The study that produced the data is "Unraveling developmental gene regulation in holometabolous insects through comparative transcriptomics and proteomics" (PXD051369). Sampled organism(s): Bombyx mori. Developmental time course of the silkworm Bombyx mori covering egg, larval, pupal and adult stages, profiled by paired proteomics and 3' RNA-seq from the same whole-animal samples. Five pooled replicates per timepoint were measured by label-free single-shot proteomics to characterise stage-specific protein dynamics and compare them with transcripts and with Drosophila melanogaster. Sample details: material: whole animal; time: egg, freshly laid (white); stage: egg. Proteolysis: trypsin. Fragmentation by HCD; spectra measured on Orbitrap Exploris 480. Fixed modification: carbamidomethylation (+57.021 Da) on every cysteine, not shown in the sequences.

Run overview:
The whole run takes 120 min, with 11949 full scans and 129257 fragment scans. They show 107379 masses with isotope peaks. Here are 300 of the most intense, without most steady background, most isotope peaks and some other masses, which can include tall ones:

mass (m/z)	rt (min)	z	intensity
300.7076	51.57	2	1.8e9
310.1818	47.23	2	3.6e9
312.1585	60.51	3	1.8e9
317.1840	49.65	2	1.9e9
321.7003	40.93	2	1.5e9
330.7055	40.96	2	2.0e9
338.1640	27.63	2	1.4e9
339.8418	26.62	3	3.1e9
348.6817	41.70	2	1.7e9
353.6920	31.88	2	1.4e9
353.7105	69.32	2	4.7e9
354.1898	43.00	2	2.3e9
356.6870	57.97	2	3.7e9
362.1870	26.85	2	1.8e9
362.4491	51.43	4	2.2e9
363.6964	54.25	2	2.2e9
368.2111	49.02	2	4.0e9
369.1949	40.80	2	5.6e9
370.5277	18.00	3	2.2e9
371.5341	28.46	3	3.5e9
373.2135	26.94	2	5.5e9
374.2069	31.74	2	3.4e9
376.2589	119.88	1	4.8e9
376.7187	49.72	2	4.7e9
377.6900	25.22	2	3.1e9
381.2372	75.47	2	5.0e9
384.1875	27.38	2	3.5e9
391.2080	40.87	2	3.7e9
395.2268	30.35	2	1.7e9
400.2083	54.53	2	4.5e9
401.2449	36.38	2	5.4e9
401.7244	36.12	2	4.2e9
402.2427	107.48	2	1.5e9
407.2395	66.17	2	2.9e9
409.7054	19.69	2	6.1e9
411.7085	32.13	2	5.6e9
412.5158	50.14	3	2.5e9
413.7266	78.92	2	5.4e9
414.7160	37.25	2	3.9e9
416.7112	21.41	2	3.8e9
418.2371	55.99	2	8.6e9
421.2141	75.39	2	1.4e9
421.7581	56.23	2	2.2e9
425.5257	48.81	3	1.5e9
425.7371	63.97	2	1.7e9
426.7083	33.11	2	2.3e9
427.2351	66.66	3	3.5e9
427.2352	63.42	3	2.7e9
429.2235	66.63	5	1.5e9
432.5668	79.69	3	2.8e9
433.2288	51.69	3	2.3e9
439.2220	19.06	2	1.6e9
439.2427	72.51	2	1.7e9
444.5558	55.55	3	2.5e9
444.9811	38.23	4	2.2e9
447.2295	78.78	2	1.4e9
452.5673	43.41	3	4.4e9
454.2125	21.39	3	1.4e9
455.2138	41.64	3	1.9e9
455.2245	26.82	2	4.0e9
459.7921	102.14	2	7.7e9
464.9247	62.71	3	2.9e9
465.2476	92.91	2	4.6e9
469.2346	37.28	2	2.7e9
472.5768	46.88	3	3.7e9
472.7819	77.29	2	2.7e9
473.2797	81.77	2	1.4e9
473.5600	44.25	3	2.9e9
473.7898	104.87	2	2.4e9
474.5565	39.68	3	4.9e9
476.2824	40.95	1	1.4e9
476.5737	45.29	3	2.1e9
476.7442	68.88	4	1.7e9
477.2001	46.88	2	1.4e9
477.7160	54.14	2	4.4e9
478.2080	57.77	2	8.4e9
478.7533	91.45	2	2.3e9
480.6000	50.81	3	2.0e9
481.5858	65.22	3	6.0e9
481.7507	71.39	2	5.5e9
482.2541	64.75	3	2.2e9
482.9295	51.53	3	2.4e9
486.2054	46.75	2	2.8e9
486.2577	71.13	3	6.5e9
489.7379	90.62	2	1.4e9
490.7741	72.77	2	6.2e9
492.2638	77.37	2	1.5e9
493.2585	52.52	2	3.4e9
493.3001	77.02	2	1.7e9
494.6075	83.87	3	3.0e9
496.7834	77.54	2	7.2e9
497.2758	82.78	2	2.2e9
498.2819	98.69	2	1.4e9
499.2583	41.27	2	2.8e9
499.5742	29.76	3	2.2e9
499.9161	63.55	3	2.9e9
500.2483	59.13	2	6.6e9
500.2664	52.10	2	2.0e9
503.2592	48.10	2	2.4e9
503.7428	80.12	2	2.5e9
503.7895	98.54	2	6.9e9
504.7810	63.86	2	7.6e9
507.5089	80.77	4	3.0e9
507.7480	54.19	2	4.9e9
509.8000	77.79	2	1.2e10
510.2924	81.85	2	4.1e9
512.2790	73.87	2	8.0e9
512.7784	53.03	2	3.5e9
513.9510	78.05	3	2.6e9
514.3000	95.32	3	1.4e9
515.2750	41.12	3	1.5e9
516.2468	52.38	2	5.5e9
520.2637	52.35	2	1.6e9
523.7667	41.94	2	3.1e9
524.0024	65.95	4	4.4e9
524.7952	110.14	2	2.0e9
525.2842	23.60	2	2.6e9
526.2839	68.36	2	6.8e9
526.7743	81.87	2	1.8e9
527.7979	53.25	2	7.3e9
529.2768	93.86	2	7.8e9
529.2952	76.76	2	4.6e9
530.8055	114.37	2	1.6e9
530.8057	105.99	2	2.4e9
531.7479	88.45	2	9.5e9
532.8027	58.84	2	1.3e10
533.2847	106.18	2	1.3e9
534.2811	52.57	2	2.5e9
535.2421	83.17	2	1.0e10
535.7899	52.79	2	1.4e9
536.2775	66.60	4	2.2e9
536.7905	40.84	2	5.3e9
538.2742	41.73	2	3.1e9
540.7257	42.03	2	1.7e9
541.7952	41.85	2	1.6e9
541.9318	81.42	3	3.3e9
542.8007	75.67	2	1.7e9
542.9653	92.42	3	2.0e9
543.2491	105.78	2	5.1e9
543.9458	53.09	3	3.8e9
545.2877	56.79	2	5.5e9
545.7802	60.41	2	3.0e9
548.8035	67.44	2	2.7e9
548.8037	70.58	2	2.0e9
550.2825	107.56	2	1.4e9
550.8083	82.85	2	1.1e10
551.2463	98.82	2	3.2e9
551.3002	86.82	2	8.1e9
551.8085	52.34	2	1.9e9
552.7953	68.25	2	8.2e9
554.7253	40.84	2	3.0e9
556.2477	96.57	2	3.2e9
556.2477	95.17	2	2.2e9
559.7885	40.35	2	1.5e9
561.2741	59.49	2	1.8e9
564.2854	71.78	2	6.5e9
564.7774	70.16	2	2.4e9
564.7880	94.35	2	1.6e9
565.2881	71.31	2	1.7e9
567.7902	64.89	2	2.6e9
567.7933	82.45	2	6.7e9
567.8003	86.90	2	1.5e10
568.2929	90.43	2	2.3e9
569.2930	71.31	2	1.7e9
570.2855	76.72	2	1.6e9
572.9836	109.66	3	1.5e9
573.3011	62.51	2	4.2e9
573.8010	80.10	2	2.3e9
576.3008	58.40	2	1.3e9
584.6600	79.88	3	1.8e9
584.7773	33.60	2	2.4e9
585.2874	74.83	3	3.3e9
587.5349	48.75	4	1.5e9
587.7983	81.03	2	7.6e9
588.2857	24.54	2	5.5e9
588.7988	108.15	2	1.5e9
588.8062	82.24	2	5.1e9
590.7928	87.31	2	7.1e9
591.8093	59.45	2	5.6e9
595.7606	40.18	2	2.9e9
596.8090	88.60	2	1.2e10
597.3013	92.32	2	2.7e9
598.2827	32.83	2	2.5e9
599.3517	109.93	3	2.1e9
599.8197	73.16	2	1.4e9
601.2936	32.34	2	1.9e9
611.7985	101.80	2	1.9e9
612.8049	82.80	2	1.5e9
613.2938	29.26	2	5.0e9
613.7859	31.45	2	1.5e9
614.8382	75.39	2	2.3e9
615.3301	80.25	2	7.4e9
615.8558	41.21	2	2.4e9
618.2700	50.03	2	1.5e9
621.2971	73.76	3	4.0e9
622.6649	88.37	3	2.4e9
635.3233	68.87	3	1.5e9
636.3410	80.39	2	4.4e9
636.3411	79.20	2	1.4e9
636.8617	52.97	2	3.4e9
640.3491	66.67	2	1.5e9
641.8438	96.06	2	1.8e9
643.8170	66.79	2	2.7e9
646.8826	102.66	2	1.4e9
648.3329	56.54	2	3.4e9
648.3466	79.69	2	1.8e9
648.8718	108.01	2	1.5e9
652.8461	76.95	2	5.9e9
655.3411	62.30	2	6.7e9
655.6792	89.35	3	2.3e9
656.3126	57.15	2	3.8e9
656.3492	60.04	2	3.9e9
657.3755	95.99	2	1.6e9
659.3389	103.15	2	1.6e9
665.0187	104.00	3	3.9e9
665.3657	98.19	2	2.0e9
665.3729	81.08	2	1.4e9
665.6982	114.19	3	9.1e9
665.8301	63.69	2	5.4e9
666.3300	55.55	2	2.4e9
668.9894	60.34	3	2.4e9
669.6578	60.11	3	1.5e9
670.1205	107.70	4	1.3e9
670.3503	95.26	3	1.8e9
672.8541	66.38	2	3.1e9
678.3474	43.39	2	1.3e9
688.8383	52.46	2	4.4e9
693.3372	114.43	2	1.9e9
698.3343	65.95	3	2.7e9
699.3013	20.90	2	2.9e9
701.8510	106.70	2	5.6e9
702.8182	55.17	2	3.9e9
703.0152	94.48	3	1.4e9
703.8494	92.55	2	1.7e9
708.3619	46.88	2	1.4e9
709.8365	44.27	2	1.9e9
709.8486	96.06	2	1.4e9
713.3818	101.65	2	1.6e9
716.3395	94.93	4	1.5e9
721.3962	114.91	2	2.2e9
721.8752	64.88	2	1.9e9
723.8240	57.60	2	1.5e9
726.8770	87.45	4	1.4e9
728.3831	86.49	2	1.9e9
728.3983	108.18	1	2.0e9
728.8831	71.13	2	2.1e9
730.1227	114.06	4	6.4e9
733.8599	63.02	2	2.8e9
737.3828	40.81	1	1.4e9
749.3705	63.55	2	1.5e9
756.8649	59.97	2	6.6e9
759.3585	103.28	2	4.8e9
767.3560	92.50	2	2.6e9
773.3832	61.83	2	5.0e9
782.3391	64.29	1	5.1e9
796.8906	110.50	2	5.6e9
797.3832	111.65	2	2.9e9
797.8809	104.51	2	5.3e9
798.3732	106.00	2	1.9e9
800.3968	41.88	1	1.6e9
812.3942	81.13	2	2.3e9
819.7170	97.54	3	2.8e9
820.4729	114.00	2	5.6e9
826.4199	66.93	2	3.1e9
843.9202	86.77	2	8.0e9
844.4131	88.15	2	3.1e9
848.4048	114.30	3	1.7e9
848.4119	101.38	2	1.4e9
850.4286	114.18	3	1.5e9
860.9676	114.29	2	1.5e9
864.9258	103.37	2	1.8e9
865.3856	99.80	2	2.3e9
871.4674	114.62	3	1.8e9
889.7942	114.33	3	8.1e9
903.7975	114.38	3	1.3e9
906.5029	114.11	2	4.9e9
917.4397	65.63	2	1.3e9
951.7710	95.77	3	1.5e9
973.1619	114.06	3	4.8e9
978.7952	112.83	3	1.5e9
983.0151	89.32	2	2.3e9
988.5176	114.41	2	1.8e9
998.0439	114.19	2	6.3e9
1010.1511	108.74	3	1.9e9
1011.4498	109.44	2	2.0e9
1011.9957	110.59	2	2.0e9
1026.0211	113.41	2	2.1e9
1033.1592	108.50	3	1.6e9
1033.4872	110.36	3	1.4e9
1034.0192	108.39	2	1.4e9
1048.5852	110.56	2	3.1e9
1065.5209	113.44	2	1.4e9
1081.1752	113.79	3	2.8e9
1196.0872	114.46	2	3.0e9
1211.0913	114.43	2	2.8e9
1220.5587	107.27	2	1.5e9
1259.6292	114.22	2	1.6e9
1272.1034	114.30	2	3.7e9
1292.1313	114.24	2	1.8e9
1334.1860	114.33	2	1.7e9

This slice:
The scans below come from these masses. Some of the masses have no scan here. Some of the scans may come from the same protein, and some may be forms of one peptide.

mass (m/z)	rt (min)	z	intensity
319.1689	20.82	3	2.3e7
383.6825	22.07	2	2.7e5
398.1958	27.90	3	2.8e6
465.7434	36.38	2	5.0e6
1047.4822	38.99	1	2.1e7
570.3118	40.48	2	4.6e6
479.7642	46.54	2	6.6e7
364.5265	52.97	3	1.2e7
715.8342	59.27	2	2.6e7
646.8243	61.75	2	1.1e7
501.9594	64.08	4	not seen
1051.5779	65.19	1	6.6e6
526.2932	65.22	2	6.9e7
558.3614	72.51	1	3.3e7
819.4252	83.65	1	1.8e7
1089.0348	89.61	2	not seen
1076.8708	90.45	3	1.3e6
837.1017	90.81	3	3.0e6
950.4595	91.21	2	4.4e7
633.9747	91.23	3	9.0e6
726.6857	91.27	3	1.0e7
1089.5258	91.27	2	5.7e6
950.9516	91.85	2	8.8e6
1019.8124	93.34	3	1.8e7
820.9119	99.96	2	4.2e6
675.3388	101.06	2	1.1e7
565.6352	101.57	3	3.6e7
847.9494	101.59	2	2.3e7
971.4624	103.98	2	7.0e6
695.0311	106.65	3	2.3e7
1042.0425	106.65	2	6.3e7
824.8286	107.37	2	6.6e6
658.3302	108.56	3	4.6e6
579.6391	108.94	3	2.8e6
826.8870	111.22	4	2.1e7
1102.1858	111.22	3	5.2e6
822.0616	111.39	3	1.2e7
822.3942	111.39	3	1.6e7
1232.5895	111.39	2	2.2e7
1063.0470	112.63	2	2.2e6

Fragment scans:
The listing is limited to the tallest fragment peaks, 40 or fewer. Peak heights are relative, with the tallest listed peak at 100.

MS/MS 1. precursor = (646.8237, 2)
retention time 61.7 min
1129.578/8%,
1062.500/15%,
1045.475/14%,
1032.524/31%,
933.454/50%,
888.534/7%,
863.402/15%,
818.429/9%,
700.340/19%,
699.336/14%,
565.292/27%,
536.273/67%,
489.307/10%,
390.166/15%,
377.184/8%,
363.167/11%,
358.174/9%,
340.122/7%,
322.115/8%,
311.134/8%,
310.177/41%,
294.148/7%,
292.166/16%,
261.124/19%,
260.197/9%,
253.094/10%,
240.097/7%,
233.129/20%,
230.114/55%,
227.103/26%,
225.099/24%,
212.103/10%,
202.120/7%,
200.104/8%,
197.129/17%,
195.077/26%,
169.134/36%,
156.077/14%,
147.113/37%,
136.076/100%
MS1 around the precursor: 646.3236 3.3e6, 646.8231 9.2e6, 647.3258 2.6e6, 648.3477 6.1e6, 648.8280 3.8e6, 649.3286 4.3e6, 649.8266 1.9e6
Best hit: YPVDDDVTQIK
How sure: very high, 99%
Peak annotations: Y immonium = 136.076; y1 = 147.113; a2 = 233.129; y2 = 260.197; b2 = 261.124; y4 = 489.307; y10++ = 565.292; y7 = 818.429; y8 = 933.454; y9 = 1032.524; y10 = 1129.578

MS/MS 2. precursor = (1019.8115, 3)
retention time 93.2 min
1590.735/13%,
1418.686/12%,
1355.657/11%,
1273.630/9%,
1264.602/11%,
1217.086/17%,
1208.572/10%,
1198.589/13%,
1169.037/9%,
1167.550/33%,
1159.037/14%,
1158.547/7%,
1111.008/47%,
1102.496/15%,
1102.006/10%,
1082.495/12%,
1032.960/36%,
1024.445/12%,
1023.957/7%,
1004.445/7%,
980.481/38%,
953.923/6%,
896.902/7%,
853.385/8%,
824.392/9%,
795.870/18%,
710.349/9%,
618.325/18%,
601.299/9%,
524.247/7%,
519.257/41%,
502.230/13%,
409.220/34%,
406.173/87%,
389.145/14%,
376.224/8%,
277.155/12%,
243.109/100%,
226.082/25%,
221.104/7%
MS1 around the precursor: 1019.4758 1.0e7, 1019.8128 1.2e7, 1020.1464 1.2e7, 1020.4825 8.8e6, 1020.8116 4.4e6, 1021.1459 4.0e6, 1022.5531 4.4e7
Best hit: unidentified

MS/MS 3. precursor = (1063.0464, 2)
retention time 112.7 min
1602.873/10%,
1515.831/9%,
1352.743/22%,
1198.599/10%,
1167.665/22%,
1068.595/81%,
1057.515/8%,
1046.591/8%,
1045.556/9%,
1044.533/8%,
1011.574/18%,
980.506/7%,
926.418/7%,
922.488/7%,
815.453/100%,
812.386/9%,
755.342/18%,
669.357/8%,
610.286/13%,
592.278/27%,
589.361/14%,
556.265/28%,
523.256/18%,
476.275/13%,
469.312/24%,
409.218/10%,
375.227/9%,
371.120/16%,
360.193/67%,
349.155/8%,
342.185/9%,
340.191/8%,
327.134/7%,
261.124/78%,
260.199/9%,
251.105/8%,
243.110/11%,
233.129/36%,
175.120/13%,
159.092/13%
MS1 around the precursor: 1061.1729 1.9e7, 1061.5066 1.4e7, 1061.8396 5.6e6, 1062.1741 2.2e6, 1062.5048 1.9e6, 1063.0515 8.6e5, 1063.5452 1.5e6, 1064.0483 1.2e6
Best hit: [Acetyl]-AFVYSYGQVGPVPELTDIK
How sure: high, 90%
Peak annotations: a2 = 233.129; b2-H2O = 243.110; int. YS = 251.105; y2 = 260.199; b2 = 261.124; b3-H2O = 342.185; b3 = 360.193; y3 = 375.227; y4 = 476.275; b4 = 523.256; int. PELTD = 556.265; y5 = 589.361; b5-H2O = 592.278; b5 = 610.286; b6-H2O = 755.342; y7 = 815.453; y9 = 1011.574; b9 = 1057.515; y10 = 1068.595; y11 = 1167.665; y13 = 1352.743

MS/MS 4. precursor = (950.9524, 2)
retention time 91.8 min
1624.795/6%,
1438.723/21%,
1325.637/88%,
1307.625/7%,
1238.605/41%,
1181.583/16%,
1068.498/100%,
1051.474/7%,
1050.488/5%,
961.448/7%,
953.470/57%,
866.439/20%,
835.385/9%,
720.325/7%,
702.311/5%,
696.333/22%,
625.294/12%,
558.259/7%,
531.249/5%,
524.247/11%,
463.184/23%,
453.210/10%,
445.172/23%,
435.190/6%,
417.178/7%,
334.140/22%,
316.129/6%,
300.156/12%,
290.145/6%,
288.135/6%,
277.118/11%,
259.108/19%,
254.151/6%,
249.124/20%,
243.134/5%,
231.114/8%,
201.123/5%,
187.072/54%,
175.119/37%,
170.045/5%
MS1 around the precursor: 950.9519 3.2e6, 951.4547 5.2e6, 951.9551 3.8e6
Best hit: EFGEISGIN[Deamidated]SGIATAYDR
How sure: very high, 99%
Peak annotations: y1 = 175.119; int. GE = 187.072; int. IS = 201.123; int. EI = 243.134; a2 = 249.124; b2-H2O = 259.108; b2 = 277.118; y2 = 290.145; int. GEI = 300.156; b3-H2O = 316.129; b3 = 334.140; a4 = 435.190; b4-H2O = 445.172; y3 = 453.210; b4 = 463.184; y4 = 524.247; b5-H2O = 558.259; y5 = 625.294; y6 = 696.333; b7-H2O = 702.311; b7 = 720.325; y8 = 866.439; y9 = 953.470; y10-H2O = 1050.488; y10-NH3 = 1051.474; y10 = 1068.498; y11 = 1181.583; y12 = 1238.605; y13-H2O = 1307.625; y13 = 1325.637; y14 = 1438.723; y16 = 1624.795

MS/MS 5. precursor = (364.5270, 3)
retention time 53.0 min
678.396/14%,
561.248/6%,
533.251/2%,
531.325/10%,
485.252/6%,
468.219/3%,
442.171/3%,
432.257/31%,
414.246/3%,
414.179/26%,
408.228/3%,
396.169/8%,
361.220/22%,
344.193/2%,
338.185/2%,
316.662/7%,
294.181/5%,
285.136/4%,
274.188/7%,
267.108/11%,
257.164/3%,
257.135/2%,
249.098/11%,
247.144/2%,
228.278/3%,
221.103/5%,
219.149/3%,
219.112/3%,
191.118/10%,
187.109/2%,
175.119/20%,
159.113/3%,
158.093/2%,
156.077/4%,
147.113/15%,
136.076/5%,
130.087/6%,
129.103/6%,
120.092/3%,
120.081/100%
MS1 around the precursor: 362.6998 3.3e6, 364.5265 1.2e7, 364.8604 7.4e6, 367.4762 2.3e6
Best hit: FEHFVASVR
How sure: very high, 99%
Peak annotations: F immonium = 120.081; y1-NH3 = 158.093; int. SV-CO = 159.113; y1 = 175.119; int. SV = 187.109; int. FV-CO = 219.149; int. FV = 247.144; int. EH-H2O = 249.098; y2-NH3 = 257.164; int. EH = 267.108; y2 = 274.188; int. HF = 285.136; y3-NH3 = 344.193; y3 = 361.220; b3-H2O = 396.169; y7++ = 408.228; b3 = 414.179; y4-H2O = 414.246; y4 = 432.257; y5 = 531.325; a4 = 533.251; b4 = 561.248; y6 = 678.396

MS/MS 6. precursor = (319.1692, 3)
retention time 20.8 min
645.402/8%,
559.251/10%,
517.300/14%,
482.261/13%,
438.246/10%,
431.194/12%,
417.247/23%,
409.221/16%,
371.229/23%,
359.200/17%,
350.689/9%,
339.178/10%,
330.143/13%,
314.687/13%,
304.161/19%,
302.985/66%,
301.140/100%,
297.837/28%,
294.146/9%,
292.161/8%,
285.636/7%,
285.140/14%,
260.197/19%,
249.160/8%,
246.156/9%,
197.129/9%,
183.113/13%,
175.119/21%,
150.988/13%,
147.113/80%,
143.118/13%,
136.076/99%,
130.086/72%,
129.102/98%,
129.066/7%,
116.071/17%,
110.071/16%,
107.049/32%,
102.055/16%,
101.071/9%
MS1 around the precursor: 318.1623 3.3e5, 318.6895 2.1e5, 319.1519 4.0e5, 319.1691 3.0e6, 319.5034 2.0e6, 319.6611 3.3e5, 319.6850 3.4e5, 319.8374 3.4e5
Best hit: not identified

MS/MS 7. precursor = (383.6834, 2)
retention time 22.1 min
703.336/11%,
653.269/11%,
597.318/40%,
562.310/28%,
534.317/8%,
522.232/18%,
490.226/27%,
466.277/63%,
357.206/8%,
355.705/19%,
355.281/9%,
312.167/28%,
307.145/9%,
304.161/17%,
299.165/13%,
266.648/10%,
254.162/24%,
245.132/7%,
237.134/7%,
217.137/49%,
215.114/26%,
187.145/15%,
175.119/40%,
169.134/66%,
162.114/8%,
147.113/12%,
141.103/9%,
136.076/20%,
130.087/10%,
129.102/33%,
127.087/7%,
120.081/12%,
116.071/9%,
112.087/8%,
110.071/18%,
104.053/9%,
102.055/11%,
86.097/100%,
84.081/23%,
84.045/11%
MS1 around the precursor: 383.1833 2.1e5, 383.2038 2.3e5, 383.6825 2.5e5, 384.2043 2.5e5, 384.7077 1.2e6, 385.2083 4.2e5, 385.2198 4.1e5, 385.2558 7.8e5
Best hit: LMSGACK
How sure: low, 55%
Peak annotations: K-NH3 immonium = 84.081; L/I immonium = 86.097; M immonium = 104.053; y1-H2O = 129.102; y1-NH3 = 130.087; y1 = 147.113; a2 = 217.137; b2 = 245.132; y2 = 307.145; y5 = 522.232; y6 = 653.269

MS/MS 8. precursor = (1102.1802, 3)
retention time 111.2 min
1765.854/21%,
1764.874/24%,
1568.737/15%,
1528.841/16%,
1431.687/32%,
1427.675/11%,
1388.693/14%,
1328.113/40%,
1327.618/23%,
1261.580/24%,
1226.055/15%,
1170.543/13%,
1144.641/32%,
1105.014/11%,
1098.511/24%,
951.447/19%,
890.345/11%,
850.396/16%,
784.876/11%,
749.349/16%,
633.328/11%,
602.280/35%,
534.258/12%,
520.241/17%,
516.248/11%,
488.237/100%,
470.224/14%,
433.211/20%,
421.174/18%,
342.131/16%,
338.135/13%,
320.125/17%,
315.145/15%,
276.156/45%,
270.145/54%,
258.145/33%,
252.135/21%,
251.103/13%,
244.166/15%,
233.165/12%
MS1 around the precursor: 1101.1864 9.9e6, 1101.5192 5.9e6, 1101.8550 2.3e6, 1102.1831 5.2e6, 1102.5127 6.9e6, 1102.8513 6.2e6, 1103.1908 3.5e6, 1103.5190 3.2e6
Best hit: VTSYSIWQMFHCPVHGLYFTTFNPDEK
How sure: very high, 99%
Peak annotations: int. SY = 251.103; y2-H2O = 258.145; b3-H2O = 270.145; y2 = 276.156; int. WQ = 315.145; int. SYS-H2O = 320.125; int. SYS = 338.135; int. PDE = 342.131; b4-H2O = 433.211; y4-H2O = 470.224; y4 = 488.237; b5-H2O = 520.241; y5 = 602.280; b6-H2O = 633.328; y6 = 749.349; y13++ = 784.876; y7 = 850.396; y8 = 951.447; y9 = 1098.511; y18++ = 1105.014; y19++ = 1170.543; y20-NH3++ = 1226.055; y10 = 1261.580; y21++ = 1327.618; y21++ iso1 = 1328.113; y23++ = 1427.675; y12 = 1431.687; y13 = 1568.737; y15 = 1764.874

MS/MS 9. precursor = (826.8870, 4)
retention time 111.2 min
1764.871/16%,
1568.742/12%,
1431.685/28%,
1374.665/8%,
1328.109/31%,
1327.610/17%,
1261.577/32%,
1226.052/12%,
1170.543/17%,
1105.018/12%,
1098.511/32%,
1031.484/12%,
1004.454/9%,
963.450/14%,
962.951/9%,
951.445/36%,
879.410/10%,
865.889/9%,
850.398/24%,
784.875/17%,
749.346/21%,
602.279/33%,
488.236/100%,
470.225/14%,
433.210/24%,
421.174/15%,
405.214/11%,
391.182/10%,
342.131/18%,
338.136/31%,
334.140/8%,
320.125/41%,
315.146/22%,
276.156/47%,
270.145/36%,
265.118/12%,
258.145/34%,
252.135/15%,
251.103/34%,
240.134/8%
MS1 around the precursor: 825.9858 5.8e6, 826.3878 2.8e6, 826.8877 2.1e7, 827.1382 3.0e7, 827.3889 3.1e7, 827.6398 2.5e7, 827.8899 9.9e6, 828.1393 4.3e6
Same neutral mass as scan 8, at another charge and at about the same time. Shared peaks include scan 8's y10, y12, y13, y13++, y15, y18++, y19++ and y21++.
Best hit: VTSYSIWQMFHCPVHGLYFTTFNPDEK
How sure: very high, 99%
Peak annotations: int. SY = 251.103; y2-H2O = 258.145; b3-H2O = 270.145; y2 = 276.156; int. WQ = 315.146; int. SYS-H2O = 320.125; int. SYS = 338.136; int. PDE = 342.131; y3 = 391.182; b4-H2O = 433.210; y4-H2O = 470.225; y4 = 488.236; y5 = 602.279; y6 = 749.346; y13++ = 784.875; y7 = 850.398; y8 = 951.445; y16++ = 962.951; y16++ iso1 = 963.450; y17++ = 1031.484; y9 = 1098.511; y18++ = 1105.018; y19++ = 1170.543; y20-NH3++ = 1226.052; y10 = 1261.577; y21++ = 1327.610; y21++ iso1 = 1328.109; y11 = 1374.665; y12 = 1431.685; y13 = 1568.742; y15 = 1764.871

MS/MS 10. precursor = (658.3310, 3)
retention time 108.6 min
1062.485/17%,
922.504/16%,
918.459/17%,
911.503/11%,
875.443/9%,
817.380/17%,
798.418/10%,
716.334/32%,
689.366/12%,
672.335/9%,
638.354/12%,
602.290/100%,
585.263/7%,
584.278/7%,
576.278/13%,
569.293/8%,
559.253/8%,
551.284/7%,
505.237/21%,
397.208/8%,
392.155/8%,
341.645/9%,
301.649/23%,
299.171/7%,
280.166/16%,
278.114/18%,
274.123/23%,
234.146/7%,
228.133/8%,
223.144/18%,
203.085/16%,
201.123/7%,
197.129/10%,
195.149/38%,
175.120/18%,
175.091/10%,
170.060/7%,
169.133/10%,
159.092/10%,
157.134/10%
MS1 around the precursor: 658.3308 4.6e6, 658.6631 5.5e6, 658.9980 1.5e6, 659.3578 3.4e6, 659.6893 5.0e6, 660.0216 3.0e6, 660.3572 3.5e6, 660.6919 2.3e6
Best hit: unidentified

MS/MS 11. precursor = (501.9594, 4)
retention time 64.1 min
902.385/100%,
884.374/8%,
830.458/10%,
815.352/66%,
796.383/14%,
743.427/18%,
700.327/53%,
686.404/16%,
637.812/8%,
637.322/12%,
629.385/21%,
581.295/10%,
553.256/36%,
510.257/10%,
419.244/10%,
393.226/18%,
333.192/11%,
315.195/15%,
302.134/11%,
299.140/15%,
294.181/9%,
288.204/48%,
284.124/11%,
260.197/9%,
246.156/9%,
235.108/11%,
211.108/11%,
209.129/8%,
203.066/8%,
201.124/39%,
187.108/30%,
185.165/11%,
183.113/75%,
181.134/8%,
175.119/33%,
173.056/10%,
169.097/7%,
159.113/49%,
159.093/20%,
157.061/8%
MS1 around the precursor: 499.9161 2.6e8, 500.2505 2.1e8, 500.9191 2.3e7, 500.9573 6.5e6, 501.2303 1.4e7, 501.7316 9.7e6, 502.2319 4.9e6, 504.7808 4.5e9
Best hit: no reliable match
Part of the spectrum fits: VSDFCFAR (2+, m/z 501.23): y1 = 175.119; b2 = 187.108; y2 = 246.156; b3 = 302.134; y3 = 393.226; y4 = 553.256; y5 = 700.327; y6 = 815.352; y7 = 902.385

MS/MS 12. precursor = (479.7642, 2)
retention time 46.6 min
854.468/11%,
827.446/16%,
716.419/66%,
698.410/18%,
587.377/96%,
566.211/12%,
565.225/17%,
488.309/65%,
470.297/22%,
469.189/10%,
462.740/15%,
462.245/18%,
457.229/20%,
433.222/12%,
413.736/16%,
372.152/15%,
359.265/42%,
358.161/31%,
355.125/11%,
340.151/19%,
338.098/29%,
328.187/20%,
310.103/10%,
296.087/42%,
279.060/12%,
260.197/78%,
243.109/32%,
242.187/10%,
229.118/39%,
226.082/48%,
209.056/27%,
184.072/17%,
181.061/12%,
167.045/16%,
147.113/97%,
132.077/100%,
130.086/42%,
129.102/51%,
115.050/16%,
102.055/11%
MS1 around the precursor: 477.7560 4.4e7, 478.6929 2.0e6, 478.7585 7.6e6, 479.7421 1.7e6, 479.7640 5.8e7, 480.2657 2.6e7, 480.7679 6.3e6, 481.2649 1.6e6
Best hit: NQEVEVLK
How sure: very high, 99%
Peak annotations: E immonium = 102.055; y1-H2O = 129.102; y1-NH3 = 130.086; y1 = 147.113; b2-NH3 = 226.082; int. EV = 229.118; y2-H2O = 242.187; b2 = 243.109; y2 = 260.197; int. VEV = 328.187; int. EVE-H2O = 340.151; b3-NH3 = 355.125; int. EVE = 358.161; y3 = 359.265; b3 = 372.152; y7-H2O++ = 413.736; int. EVEV = 457.229; y4-H2O = 470.297; y4 = 488.309; y5 = 587.377; y6-H2O = 698.410; y6 = 716.419; y7-NH3 = 827.446

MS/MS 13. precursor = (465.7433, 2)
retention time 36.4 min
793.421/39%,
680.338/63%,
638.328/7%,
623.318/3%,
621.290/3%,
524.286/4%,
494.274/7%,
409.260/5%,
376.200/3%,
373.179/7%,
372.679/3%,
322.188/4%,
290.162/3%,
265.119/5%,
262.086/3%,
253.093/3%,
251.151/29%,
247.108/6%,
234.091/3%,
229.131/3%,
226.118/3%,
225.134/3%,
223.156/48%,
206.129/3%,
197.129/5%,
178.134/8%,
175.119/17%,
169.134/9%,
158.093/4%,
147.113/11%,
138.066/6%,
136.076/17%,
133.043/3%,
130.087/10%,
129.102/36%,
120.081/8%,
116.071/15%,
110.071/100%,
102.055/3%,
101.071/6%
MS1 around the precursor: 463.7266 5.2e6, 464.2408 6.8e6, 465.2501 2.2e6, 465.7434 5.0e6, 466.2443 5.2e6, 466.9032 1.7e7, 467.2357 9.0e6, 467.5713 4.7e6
Best hit: HLGETFAR
How sure: very high, 99%
Peak annotations: E immonium = 102.055; H immonium = 110.071; F immonium = 120.081; y1-NH3 = 158.093; y1 = 175.119; a2 = 223.156; y2-NH3 = 229.131; b2 = 251.151; b3-H2O = 290.162; y3-NH3 = 376.200; y4 = 494.274; y5 = 623.318; y6 = 680.338; y7 = 793.421

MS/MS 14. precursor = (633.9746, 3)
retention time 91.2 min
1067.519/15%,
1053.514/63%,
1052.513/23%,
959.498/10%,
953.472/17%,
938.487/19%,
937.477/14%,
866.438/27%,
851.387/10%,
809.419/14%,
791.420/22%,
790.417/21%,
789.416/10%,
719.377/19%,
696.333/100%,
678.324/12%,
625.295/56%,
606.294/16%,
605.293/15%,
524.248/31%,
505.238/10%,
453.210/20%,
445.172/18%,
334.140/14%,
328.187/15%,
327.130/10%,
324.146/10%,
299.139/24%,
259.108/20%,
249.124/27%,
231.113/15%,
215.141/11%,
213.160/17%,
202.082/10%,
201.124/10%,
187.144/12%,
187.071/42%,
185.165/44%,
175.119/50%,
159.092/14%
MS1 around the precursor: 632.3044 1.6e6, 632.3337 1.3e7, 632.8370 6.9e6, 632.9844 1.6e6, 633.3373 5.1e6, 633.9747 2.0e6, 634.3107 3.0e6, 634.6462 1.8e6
Against scan 4, this peptide measures about 0.99 Da lighter. The peaks in common include scan 4's b3, y1, y3, y4, y5, y6, y8 and y9. Shifted by that mass: that scan's y10 to 1067.519.
Best hit: EFGEISGINSGIATAYDR
How sure: very high, 99%
Peak annotations: y1 = 175.119; int. GE = 187.071; int. IS = 201.124; int. NS = 202.082; a2 = 249.124; b2-H2O = 259.108; b3 = 334.140; b4-H2O = 445.172; y3 = 453.210; y4 = 524.248; y5 = 625.295; y6-H2O = 678.324; y6 = 696.333; y14++ = 719.377; y7 = 809.419; y8 = 866.438; y9 = 953.472; y10 = 1067.519

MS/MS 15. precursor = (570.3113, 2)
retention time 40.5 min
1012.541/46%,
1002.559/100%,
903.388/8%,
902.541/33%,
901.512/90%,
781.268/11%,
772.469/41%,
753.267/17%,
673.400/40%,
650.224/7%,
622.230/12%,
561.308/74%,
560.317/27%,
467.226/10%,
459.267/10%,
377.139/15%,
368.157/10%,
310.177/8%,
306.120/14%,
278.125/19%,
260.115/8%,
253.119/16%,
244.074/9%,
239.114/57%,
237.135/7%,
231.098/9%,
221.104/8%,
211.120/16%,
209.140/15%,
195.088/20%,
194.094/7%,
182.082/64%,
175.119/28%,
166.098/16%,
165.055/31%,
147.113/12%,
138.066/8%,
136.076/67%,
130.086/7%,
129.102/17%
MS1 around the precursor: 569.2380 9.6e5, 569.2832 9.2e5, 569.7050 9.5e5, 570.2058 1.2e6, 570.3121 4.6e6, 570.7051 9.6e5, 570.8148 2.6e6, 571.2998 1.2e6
Best hit: HTEVITGNIR
How sure: very high, 99%
Peak annotations: y1 = 175.119; a2 = 211.120; b2-H2O = 221.104; int. TE = 231.098; b2 = 239.114; b3 = 368.157; y4 = 459.267; b4 = 467.226; y5 = 560.317; precursor-H2O++ = 561.308; y6 = 673.400; y7 = 772.469; y8 = 901.512; y9 = 1002.559

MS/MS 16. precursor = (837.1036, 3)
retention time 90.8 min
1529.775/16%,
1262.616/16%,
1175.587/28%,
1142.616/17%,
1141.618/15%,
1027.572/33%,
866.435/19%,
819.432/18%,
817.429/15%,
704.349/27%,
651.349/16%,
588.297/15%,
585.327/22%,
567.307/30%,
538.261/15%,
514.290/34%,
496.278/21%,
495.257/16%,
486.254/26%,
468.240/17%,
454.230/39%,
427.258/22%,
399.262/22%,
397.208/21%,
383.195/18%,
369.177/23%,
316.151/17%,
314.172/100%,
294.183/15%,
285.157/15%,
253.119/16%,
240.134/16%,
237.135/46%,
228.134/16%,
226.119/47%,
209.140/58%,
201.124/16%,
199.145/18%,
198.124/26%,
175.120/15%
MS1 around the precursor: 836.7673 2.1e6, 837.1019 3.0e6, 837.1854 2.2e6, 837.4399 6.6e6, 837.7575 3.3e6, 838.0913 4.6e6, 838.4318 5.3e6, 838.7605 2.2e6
Best hit: HVTEALSQIATSENPLLHQYTR picked at isotope +1
How sure: high, 90%
Peak annotations: y1 = 175.120; a2 = 209.140; b2 = 237.135; int. EAL = 314.172; int. ENPL = 454.230; y8++ = 514.290; b5 = 538.261; b11-H2O++ = 567.307; b6 = 651.349; y5 = 704.349; y6 = 817.429; b8 = 866.435; y8 = 1027.572; y9 = 1141.618; y9 iso1 = 1142.616; y13 = 1529.775

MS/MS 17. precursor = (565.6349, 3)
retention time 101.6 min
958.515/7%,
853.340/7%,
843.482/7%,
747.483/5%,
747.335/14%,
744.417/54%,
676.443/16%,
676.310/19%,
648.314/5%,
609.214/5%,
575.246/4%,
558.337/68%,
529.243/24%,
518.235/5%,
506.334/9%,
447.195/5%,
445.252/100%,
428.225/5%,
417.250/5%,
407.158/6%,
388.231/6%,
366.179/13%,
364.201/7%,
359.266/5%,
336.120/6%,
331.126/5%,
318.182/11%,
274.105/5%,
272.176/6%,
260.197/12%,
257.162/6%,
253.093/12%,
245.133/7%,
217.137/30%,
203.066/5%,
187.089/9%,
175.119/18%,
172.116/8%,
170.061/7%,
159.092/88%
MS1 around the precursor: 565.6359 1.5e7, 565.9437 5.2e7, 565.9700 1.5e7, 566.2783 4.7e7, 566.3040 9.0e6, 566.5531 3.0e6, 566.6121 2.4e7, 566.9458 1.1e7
Best hit: HDIYFANSAGIFVLK
How sure: very high, 99%
Peak annotations: b2 = 253.093; y2 = 260.197; int. GIF = 318.182; y3 = 359.266; b3 = 366.179; int. GIFV = 417.250; y4 = 506.334; b4 = 529.243; a5 = 648.314; b5 = 676.310; y6 = 676.443; b6 = 747.335; y7 = 747.483

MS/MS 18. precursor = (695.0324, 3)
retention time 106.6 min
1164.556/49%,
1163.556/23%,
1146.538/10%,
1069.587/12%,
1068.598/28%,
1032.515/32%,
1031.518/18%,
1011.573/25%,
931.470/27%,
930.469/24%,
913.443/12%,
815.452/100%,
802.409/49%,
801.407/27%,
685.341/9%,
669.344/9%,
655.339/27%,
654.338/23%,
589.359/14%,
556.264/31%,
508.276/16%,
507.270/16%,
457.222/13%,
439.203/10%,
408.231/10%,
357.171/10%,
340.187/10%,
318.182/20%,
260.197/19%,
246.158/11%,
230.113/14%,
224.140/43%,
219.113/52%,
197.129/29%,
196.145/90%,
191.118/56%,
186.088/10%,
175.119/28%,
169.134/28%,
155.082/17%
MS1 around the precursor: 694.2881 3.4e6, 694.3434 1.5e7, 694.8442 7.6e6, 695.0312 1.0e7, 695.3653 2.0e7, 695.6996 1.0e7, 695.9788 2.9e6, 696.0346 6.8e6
Compared with scan 3, the neutral mass is about 42.00 Da lighter. The peaks in common include that scan's y2, y5, y7, y9 and y10. Shifted by that mass: that scan's b3 to 318.182.
Best hit: AFVYSYGQVGPVPELTDIK
How sure: high, 90%
Peak annotations: a2 = 191.118; b2 = 219.113; y2 = 260.197; b3 = 318.182; int. PEL = 340.187; y7++ = 408.231; int. PELTD = 556.264; y5 = 589.359; int. PELTDI = 669.344; y7 = 815.452; y9 = 1011.573; y10 = 1068.598

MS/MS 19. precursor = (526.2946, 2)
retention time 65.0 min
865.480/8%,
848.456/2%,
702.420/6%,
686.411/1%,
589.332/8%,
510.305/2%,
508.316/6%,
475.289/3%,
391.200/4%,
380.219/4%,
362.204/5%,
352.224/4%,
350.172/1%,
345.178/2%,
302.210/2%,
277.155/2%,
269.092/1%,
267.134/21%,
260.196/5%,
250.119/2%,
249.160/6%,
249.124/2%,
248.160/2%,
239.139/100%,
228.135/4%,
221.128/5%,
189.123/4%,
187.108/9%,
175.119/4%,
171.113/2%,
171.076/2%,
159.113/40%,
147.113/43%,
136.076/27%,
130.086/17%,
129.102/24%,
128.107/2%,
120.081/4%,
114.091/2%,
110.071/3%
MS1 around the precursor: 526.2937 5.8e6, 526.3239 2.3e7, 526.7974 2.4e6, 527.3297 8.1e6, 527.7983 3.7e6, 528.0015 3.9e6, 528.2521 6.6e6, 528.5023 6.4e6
Best hit: SVYLNLNTK
How sure: very high, 99%
Peak annotations: y1-H2O = 129.102; y1-NH3 = 130.086; Y immonium = 136.076; y1 = 147.113; a2 = 159.113; b2 = 187.108; int. LN = 228.135; y2 = 248.160; int. YL-CO = 249.160; int. YL = 277.155; y3-NH3 = 345.178; b3 = 350.172; y3 = 362.204; int. YLN = 391.200; y4 = 475.289; y5 = 589.332; y6 = 702.420; y7-NH3 = 848.456; y7 = 865.480

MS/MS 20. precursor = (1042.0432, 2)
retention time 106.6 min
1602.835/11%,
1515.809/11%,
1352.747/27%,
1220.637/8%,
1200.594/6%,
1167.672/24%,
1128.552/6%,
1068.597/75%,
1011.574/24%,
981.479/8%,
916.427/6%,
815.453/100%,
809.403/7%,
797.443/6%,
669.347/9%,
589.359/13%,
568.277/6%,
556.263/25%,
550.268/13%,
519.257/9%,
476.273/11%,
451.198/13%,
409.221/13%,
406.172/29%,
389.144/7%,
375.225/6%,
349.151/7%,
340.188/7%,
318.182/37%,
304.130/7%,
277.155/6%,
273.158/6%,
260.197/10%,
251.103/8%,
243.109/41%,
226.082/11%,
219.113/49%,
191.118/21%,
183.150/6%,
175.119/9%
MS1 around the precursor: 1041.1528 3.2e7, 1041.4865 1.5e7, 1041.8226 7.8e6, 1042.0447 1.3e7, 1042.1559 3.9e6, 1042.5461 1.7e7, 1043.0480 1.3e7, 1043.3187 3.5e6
The same neutral mass as scan 18, in a different charge state and at about the same time. The peaks in common include scan 18's b2, b3, y2, y5, y7, y9 and y10.
Best hit: AFVYSYGQVGPVPELTDIK
How sure: very high, 99%
Peak annotations: a2 = 191.118; b2 = 219.113; int. YS = 251.103; y2 = 260.197; b3 = 318.182; int. PEL = 340.188; int. YGQ = 349.151; y3 = 375.225; y4 = 476.273; b5-H2O = 550.268; int. PELTD = 556.263; b5 = 568.277; y5 = 589.359; int. PELTDI = 669.347; y7-H2O = 797.443; y7 = 815.453; b8 = 916.427; y9 = 1011.574; y10 = 1068.597; y11 = 1167.672; y13 = 1352.747; y14 = 1515.809; y15 = 1602.835

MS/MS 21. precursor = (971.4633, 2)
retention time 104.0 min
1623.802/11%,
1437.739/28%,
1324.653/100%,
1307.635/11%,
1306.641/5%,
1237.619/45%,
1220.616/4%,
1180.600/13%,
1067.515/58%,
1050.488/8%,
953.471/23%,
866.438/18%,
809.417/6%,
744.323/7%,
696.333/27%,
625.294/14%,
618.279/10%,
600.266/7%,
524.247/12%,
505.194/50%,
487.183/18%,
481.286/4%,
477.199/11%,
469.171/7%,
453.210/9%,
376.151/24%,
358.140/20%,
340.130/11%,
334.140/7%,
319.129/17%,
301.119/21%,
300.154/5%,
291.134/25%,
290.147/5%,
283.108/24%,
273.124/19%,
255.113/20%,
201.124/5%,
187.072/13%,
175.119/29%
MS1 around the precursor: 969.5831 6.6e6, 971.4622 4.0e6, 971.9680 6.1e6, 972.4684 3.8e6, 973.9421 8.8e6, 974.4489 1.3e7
Relative to scan 14, this peptide measures about 42.01 Da heavier. Shared peaks include scan 14's y3, y4, y5, y6, y7, y8, y9 and y10. Shifted by that mass: scan 14's b3 to 376.151.
Best hit: [Acetyl]-EFGEISGINSGIATAYDR
How sure: moderate, 75%
Peak annotations: y1 = 175.119; int. GE = 187.072; int. IS = 201.124; y2 = 290.147; a2 = 291.134; int. GEI = 300.154; b2-H2O = 301.119; b2 = 319.129; int. FGE = 334.140; b3-H2O = 358.140; b3 = 376.151; y3 = 453.210; a4 = 477.199; b4-H2O = 487.183; b4 = 505.194; y4 = 524.247; b5-H2O = 600.266; b5 = 618.279; y5 = 625.294; y6 = 696.333; b7-H2O = 744.323; y7 = 809.417; y8 = 866.438; y9 = 953.471; y10-NH3 = 1050.488; y10 = 1067.515; y11 = 1180.600; y12 = 1237.619; y13-H2O = 1306.641; y13-NH3 = 1307.635; y13 = 1324.653; y14 = 1437.739; y16 = 1623.802

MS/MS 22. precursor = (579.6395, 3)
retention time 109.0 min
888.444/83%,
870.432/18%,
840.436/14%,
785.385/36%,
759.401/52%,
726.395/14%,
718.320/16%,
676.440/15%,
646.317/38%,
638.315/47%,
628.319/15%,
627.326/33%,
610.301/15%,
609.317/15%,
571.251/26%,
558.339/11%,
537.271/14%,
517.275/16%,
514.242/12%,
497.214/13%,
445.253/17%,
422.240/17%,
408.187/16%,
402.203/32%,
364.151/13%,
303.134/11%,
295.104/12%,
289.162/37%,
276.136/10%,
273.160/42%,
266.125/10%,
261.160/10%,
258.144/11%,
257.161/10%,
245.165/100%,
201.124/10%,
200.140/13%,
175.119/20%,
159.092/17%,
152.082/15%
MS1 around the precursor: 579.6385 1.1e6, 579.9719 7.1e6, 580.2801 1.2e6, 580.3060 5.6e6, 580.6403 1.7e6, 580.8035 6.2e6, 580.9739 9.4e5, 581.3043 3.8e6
Best hit: [Acetyl]-HDIYFANSAGIFVLK
How sure: low, 40%
Peak annotations: a1 = 152.082; b2 = 295.104; b3 = 408.187; b4 = 571.251; y6 = 676.440; b5 = 718.320

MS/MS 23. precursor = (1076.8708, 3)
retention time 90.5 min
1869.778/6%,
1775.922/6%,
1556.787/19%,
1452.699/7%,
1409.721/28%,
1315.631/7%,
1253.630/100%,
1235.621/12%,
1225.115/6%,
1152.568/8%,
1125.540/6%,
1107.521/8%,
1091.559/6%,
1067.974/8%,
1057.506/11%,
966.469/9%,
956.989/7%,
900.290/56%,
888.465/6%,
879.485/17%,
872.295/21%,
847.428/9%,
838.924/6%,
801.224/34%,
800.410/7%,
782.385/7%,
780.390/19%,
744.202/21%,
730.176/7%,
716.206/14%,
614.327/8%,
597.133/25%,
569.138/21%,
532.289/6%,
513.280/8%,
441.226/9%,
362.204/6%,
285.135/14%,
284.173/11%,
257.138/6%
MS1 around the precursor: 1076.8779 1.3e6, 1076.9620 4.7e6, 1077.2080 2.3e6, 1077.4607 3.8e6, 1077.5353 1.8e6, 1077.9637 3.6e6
Best hit: no peptide assigned
Part of the spectrum fits: FRVEPLHPDQDQTLVHYSVWPYSASQK (3+, m/z 1076.54): y3 = 362.204; b4 = 532.289; y7 = 780.390; b7 = 879.485; y8 = 966.469; b9 = 1091.559; y10 = 1152.568; y11 = 1315.631; y12 = 1452.699

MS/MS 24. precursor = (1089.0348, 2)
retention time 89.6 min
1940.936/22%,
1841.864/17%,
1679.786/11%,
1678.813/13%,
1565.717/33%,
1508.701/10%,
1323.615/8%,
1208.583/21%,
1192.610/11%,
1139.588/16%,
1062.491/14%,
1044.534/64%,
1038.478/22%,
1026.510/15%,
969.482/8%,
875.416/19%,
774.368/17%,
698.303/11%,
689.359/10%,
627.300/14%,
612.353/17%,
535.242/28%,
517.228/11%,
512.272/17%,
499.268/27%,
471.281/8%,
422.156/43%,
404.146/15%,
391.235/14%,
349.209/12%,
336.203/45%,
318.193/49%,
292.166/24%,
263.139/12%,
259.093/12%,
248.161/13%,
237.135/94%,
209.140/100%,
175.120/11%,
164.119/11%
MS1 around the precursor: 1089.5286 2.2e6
Best hit: HVVYLGGQDGIYTFDYTTK
How sure: very high, 99%
Peak annotations: a2 = 209.140; b2 = 237.135; y2 = 248.161; int. VY = 263.139; b3-H2O = 318.193; b3 = 336.203; y3 = 349.209; b4 = 499.268; y4 = 512.272; b5 = 612.353; y5 = 627.300; y6 = 774.368; y7 = 875.416; b9 = 969.482; b10 = 1026.510; y8 = 1038.478; b11 = 1139.588; y10 = 1208.583; y11 = 1323.615; y13 = 1508.701; y14 = 1565.717; y15 = 1678.813; y16 = 1841.864; y17 = 1940.936

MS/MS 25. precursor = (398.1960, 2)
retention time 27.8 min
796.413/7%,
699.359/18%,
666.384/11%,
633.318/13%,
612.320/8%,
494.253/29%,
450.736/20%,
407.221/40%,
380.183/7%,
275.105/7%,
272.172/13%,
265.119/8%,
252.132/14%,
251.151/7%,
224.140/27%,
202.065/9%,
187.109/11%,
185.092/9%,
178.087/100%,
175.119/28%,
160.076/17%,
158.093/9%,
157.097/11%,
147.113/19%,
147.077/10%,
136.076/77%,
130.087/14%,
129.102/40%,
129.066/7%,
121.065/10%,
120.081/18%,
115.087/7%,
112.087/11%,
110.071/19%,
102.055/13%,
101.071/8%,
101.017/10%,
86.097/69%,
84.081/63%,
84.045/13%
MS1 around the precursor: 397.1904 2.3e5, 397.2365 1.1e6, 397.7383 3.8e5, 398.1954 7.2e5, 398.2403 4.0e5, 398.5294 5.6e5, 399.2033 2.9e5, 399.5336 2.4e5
Best hit: not identified

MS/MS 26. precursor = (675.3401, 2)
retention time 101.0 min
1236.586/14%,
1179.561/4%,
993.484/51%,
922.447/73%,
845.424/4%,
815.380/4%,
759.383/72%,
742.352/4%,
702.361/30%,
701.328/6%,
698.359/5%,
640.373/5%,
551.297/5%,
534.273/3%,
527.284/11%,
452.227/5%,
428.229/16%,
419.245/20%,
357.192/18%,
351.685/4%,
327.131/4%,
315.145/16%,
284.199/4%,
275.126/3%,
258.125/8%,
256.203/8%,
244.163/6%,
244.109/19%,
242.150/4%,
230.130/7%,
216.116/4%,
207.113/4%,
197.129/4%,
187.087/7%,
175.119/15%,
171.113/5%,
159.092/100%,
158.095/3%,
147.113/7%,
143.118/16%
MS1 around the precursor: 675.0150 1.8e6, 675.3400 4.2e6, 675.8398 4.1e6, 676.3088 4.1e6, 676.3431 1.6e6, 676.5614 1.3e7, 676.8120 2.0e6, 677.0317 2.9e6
Best hit: IGWAYGPADLMR
How sure: very high, 99%
Peak annotations: a2 = 143.118; y1-NH3 = 158.095; W immonium = 159.092; b2 = 171.113; y1 = 175.119; int. GW-CO = 216.116; int. WA-CO = 230.130; int. GW = 244.109; int. WA = 258.125; int. GWA = 315.145; y6++ = 351.685; b3 = 357.192; y3 = 419.245; b4 = 428.229; y4 = 534.273; y6 = 702.361; y7-NH3 = 742.352; y7 = 759.383; y8 = 922.447; y9 = 993.484; y10 = 1179.561; y11 = 1236.586

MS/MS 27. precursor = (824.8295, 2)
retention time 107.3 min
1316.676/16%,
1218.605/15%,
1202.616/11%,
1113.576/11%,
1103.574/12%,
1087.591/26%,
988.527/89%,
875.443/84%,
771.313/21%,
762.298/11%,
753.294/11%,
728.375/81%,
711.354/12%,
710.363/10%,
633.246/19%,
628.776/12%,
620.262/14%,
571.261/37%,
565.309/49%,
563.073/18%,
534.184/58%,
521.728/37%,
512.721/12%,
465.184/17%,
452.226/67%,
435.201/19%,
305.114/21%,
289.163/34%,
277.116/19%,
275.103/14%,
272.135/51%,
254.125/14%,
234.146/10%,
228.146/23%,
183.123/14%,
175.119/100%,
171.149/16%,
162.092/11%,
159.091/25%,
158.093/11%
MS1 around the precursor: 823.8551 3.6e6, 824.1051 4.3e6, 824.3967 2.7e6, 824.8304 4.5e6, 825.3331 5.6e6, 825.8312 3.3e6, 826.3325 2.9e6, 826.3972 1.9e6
Best hit: no reliable match

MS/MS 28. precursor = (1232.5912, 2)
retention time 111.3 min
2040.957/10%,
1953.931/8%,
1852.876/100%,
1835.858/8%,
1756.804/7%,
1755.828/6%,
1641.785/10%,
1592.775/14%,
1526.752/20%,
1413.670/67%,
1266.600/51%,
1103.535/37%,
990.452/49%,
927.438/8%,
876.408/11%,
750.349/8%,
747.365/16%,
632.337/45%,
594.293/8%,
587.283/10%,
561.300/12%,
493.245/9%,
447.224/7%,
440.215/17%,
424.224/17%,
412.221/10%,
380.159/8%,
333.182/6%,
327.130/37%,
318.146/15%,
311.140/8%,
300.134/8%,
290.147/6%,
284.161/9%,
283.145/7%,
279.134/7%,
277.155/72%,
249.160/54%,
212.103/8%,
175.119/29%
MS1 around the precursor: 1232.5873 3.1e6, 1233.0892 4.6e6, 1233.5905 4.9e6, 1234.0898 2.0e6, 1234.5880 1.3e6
Best hit: LYFSTPNDIFYINEDAGTLDR
How sure: very high, 99%
Peak annotations: y1 = 175.119; int. PN = 212.103; a2 = 249.160; b2 = 277.155; int. YF-CO = 283.145; y2 = 290.147; int. YF = 311.140; int. PND = 327.130; b3 = 424.224; int. PNDI = 440.215; b4-H2O = 493.245; y5 = 561.300; int. PNDIF = 587.283; b5-H2O = 594.293; y6 = 632.337; y7 = 747.365; int. PNDIFY = 750.349; y8 = 876.408; y9 = 990.452; y10 = 1103.535; y11 = 1266.600; y12 = 1413.670; y13 = 1526.752; y14 = 1641.785; y15 = 1755.828; y16-NH3 = 1835.858; y16 = 1852.876; y17 = 1953.931; y18 = 2040.957

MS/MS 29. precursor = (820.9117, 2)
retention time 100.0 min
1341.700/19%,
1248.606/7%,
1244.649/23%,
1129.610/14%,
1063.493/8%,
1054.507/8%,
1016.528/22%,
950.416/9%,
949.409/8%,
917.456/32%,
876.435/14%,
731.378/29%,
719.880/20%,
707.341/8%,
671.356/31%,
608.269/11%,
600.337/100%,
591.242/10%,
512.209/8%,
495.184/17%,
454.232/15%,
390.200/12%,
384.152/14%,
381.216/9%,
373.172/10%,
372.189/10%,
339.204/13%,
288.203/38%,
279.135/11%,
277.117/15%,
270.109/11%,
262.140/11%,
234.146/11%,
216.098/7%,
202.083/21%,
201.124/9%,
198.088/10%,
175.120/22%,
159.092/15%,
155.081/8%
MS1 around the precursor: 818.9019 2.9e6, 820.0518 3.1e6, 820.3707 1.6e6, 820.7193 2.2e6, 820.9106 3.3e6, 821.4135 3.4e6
Best hit: GPDNQLVWMPLQDK
How sure: very high, 99%
Peak annotations: b2 = 155.081; W immonium = 159.092; y2 = 262.140; b3 = 270.109; int. PLQ = 339.204; y3-H2O = 372.189; y3-NH3 = 373.172; b4 = 384.152; y3 = 390.200; int. PLQD = 454.232; b5-NH3 = 495.184; b5 = 512.209; y5 = 600.337; b6-NH3 = 608.269; b7-NH3 = 707.341; y6 = 731.378; y7 = 917.456; y8 = 1016.528; y9 = 1129.610

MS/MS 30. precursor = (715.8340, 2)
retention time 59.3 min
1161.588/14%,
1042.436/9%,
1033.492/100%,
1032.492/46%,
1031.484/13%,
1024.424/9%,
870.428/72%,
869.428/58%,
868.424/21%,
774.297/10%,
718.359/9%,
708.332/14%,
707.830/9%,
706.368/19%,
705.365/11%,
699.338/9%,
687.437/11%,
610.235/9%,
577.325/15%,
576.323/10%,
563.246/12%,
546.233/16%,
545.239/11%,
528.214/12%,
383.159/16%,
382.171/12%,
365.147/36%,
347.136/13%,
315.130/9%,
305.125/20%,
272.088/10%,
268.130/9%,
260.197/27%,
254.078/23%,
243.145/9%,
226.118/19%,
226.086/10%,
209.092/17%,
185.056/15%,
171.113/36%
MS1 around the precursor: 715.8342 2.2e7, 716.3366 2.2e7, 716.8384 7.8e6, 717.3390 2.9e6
Best hit: not identified

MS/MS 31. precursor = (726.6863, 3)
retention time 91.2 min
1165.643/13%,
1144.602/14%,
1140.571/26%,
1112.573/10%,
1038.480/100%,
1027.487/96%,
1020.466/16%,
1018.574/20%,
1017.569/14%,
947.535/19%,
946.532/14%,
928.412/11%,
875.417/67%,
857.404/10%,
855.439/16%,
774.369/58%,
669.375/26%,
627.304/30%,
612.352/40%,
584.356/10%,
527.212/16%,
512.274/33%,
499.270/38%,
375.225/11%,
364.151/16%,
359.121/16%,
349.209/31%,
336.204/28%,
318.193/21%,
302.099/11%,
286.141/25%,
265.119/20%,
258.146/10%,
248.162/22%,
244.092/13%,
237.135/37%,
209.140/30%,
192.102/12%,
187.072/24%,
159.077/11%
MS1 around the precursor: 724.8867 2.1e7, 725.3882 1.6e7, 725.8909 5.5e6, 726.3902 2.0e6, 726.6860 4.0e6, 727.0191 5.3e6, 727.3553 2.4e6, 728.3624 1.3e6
Against scan 24, the neutral mass is about 0.98 Da heavier. Recurring here: that scan's b5, y2, y3, y4, y5, y6, y7 and y8. Shifted by that mass: that scan's b10 to 1027.487, b11 to 1140.571.
Best hit: HVVYLGGQ[Deamidated]DGIYTFDYTTK
How sure: high, 95%
Peak annotations: int. GQ[Deamidated]-CO = 159.077; int. GQ[Deamidated] = 187.072; a2 = 209.140; b2 = 237.135; int. GGQ[Deamidated] = 244.092; y2 = 248.162; int. YT = 265.119; int. DGI = 286.141; int. GQ[Deamidated]D = 302.099; b3-H2O = 318.193; b3 = 336.204; y3 = 349.209; int. GGQ[Deamidated]D = 359.121; int. TFD = 364.151; b4 = 499.270; y4 = 512.274; int. YTFD = 527.212; a5 = 584.356; b5 = 612.352; y5 = 627.304; b6 = 669.375; y6 = 774.369; b8 = 855.439; y7-H2O = 857.404; y7 = 875.417; y8-H2O = 1020.466; b10 = 1027.487; y8 = 1038.480; a11 = 1112.573; b11 = 1140.571

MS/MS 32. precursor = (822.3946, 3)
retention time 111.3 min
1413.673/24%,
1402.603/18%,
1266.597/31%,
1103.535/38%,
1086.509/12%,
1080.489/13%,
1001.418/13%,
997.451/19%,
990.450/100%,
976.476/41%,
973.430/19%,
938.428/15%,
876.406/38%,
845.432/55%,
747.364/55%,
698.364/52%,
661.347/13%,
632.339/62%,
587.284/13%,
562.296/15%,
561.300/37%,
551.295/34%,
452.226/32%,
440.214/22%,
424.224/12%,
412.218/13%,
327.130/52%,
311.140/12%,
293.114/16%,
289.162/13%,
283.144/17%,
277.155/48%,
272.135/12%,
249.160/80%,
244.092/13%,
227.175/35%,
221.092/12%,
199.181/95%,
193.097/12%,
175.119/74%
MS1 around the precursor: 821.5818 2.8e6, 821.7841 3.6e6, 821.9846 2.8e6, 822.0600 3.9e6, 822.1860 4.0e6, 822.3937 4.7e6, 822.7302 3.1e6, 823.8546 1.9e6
Best hit: LYFSTPNDIFYINEDAGTLDR picked at isotope +1
How sure: very high, 99%
Peak annotations: y1 = 175.119; int. NE = 244.092; a2 = 249.160; y2-H2O = 272.135; b2 = 277.155; int. YF-CO = 283.144; int. YF = 311.140; int. PND = 327.130; b3 = 424.224; int. PNDI = 440.214; y5 = 561.300; int. PNDIF = 587.284; y6 = 632.339; y7 = 747.364; y8 = 876.406; b8 = 938.428; y9-NH3 = 973.430; y9 = 990.450; y10-NH3 = 1086.509; y10 = 1103.535; y11 = 1266.597; y12 = 1413.673

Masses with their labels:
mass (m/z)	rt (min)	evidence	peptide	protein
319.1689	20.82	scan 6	no label	-
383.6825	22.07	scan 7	LMSGACK (uncertain)	Cathepsin O (A0A8R2M085), if the peptide is right
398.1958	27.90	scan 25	no label	-
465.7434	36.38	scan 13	HLGETFAR	Aminotransferase class I/classII large domain-containing protein (A0A8R2ANJ4)
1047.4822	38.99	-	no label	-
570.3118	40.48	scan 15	HTEVITGNIR	Nucleoporin Nup43 (A0A8R1WGT8)
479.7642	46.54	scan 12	NQEVEVLK	Ommochrome-binding protein-like (A0A8R2QZG2)
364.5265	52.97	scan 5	FEHFVASVR	Cathepsin O (A0A8R2M085)
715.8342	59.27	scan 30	no label	-
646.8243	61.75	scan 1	YPVDDDVTQIK	Nucleoporin Nup43 (A0A8R1WGT8)
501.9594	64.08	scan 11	no label	-
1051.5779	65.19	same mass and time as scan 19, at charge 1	SVYLNLNTK	Ommochrome-binding protein-like (A0A8R2QZG2)
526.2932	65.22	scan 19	SVYLNLNTK	Ommochrome-binding protein-like (A0A8R2QZG2)
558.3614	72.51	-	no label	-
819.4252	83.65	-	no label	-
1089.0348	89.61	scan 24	HVVYLGGQDGIYTFDYTTK	Ommochrome-binding protein-like (A0A8R2QZG2)
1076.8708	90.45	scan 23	no label	-
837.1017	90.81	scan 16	HVTEALSQIATSENPLLHQYTR picked at isotope +1	Aminotransferase class I/classII large domain-containing protein (A0A8R2ANJ4)
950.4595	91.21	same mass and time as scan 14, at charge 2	EFGEISGINSGIATAYDR	Ommochrome-binding protein-like (A0A8R2QZG2)
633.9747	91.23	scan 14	EFGEISGINSGIATAYDR	Ommochrome-binding protein-like (A0A8R2QZG2)
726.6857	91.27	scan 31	HVVYLGGQ[Deamidated]DGIYTFDYTTK	Ommochrome-binding protein-like (A0A8R2QZG2)
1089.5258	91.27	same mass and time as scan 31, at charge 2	HVVYLGGQ[Deamidated]DGIYTFDYTTK	Ommochrome-binding protein-like (A0A8R2QZG2)
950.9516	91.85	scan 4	EFGEISGIN[Deamidated]SGIATAYDR	Ommochrome-binding protein-like (A0A8R2QZG2)
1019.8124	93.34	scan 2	no label	-
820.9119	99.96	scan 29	GPDNQLVWMPLQDK	Nucleoporin Nup43 (A0A8R1WGT8)
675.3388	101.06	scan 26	IGWAYGPADLMR	Aminotransferase class I/classII large domain-containing protein (A0A8R2ANJ4)
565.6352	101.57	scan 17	HDIYFANSAGIFVLK	Ommochrome-binding protein-like (A0A8R2QZG2)
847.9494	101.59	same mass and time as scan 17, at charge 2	HDIYFANSAGIFVLK	Ommochrome-binding protein-like (A0A8R2QZG2)
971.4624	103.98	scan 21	[Acetyl]-EFGEISGINSGIATAYDR (uncertain)	Ommochrome-binding protein-like (A0A8R2QZG2), if the peptide is right
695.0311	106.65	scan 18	AFVYSYGQVGPVPELTDIK	Ommochrome-binding protein-like (A0A8R2QZG2)
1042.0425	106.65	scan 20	AFVYSYGQVGPVPELTDIK	Ommochrome-binding protein-like (A0A8R2QZG2)
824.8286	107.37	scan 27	no label	-
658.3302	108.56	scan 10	no label	-
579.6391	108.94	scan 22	[Acetyl]-HDIYFANSAGIFVLK (only a guess)	Ommochrome-binding protein-like (A0A8R2QZG2), if the peptide is right
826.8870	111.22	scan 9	VTSYSIWQMFHCPVHGLYFTTFNPDEK	Ommochrome-binding protein-like (A0A8R2QZG2)
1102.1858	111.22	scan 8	VTSYSIWQMFHCPVHGLYFTTFNPDEK	Ommochrome-binding protein-like (A0A8R2QZG2)
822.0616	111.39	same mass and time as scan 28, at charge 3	LYFSTPNDIFYINEDAGTLDR	Ommochrome-binding protein-like (A0A8R2QZG2)
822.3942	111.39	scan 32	LYFSTPNDIFYINEDAGTLDR picked at isotope +1	Ommochrome-binding protein-like (A0A8R2QZG2)
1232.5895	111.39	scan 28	LYFSTPNDIFYINEDAGTLDR	Ommochrome-binding protein-like (A0A8R2QZG2)
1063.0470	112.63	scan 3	[Acetyl]-AFVYSYGQVGPVPELTDIK	Ommochrome-binding protein-like (A0A8R2QZG2)

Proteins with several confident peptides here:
- Scans 1, 15 and 29: 3 peptides of Nucleoporin Nup43 (A0A8R1WGT8). These scans cover residues 72-82, 180-189 and 297-310 of its 353 residues.
- Scans 3, 4, 8, 9, 12, 14, 17, 18, 19, 20, 24, 28, 31 and 32: 8 peptides of Ommochrome-binding protein-like (A0A8R2QZG2). These scans cover residues 37-44, 78-104, 107-125, 132-177, 187-201 and 228-248 of its 283 residues. Scans 21 and 22 may belong here too.
- Scans 13, 16 and 26: 3 peptides of Aminotransferase class I/classII large domain-containing protein (101742893, A0A8R2ANJ4). These scans cover residues 82-103, 292-303 and 426-433 of its 458 residues.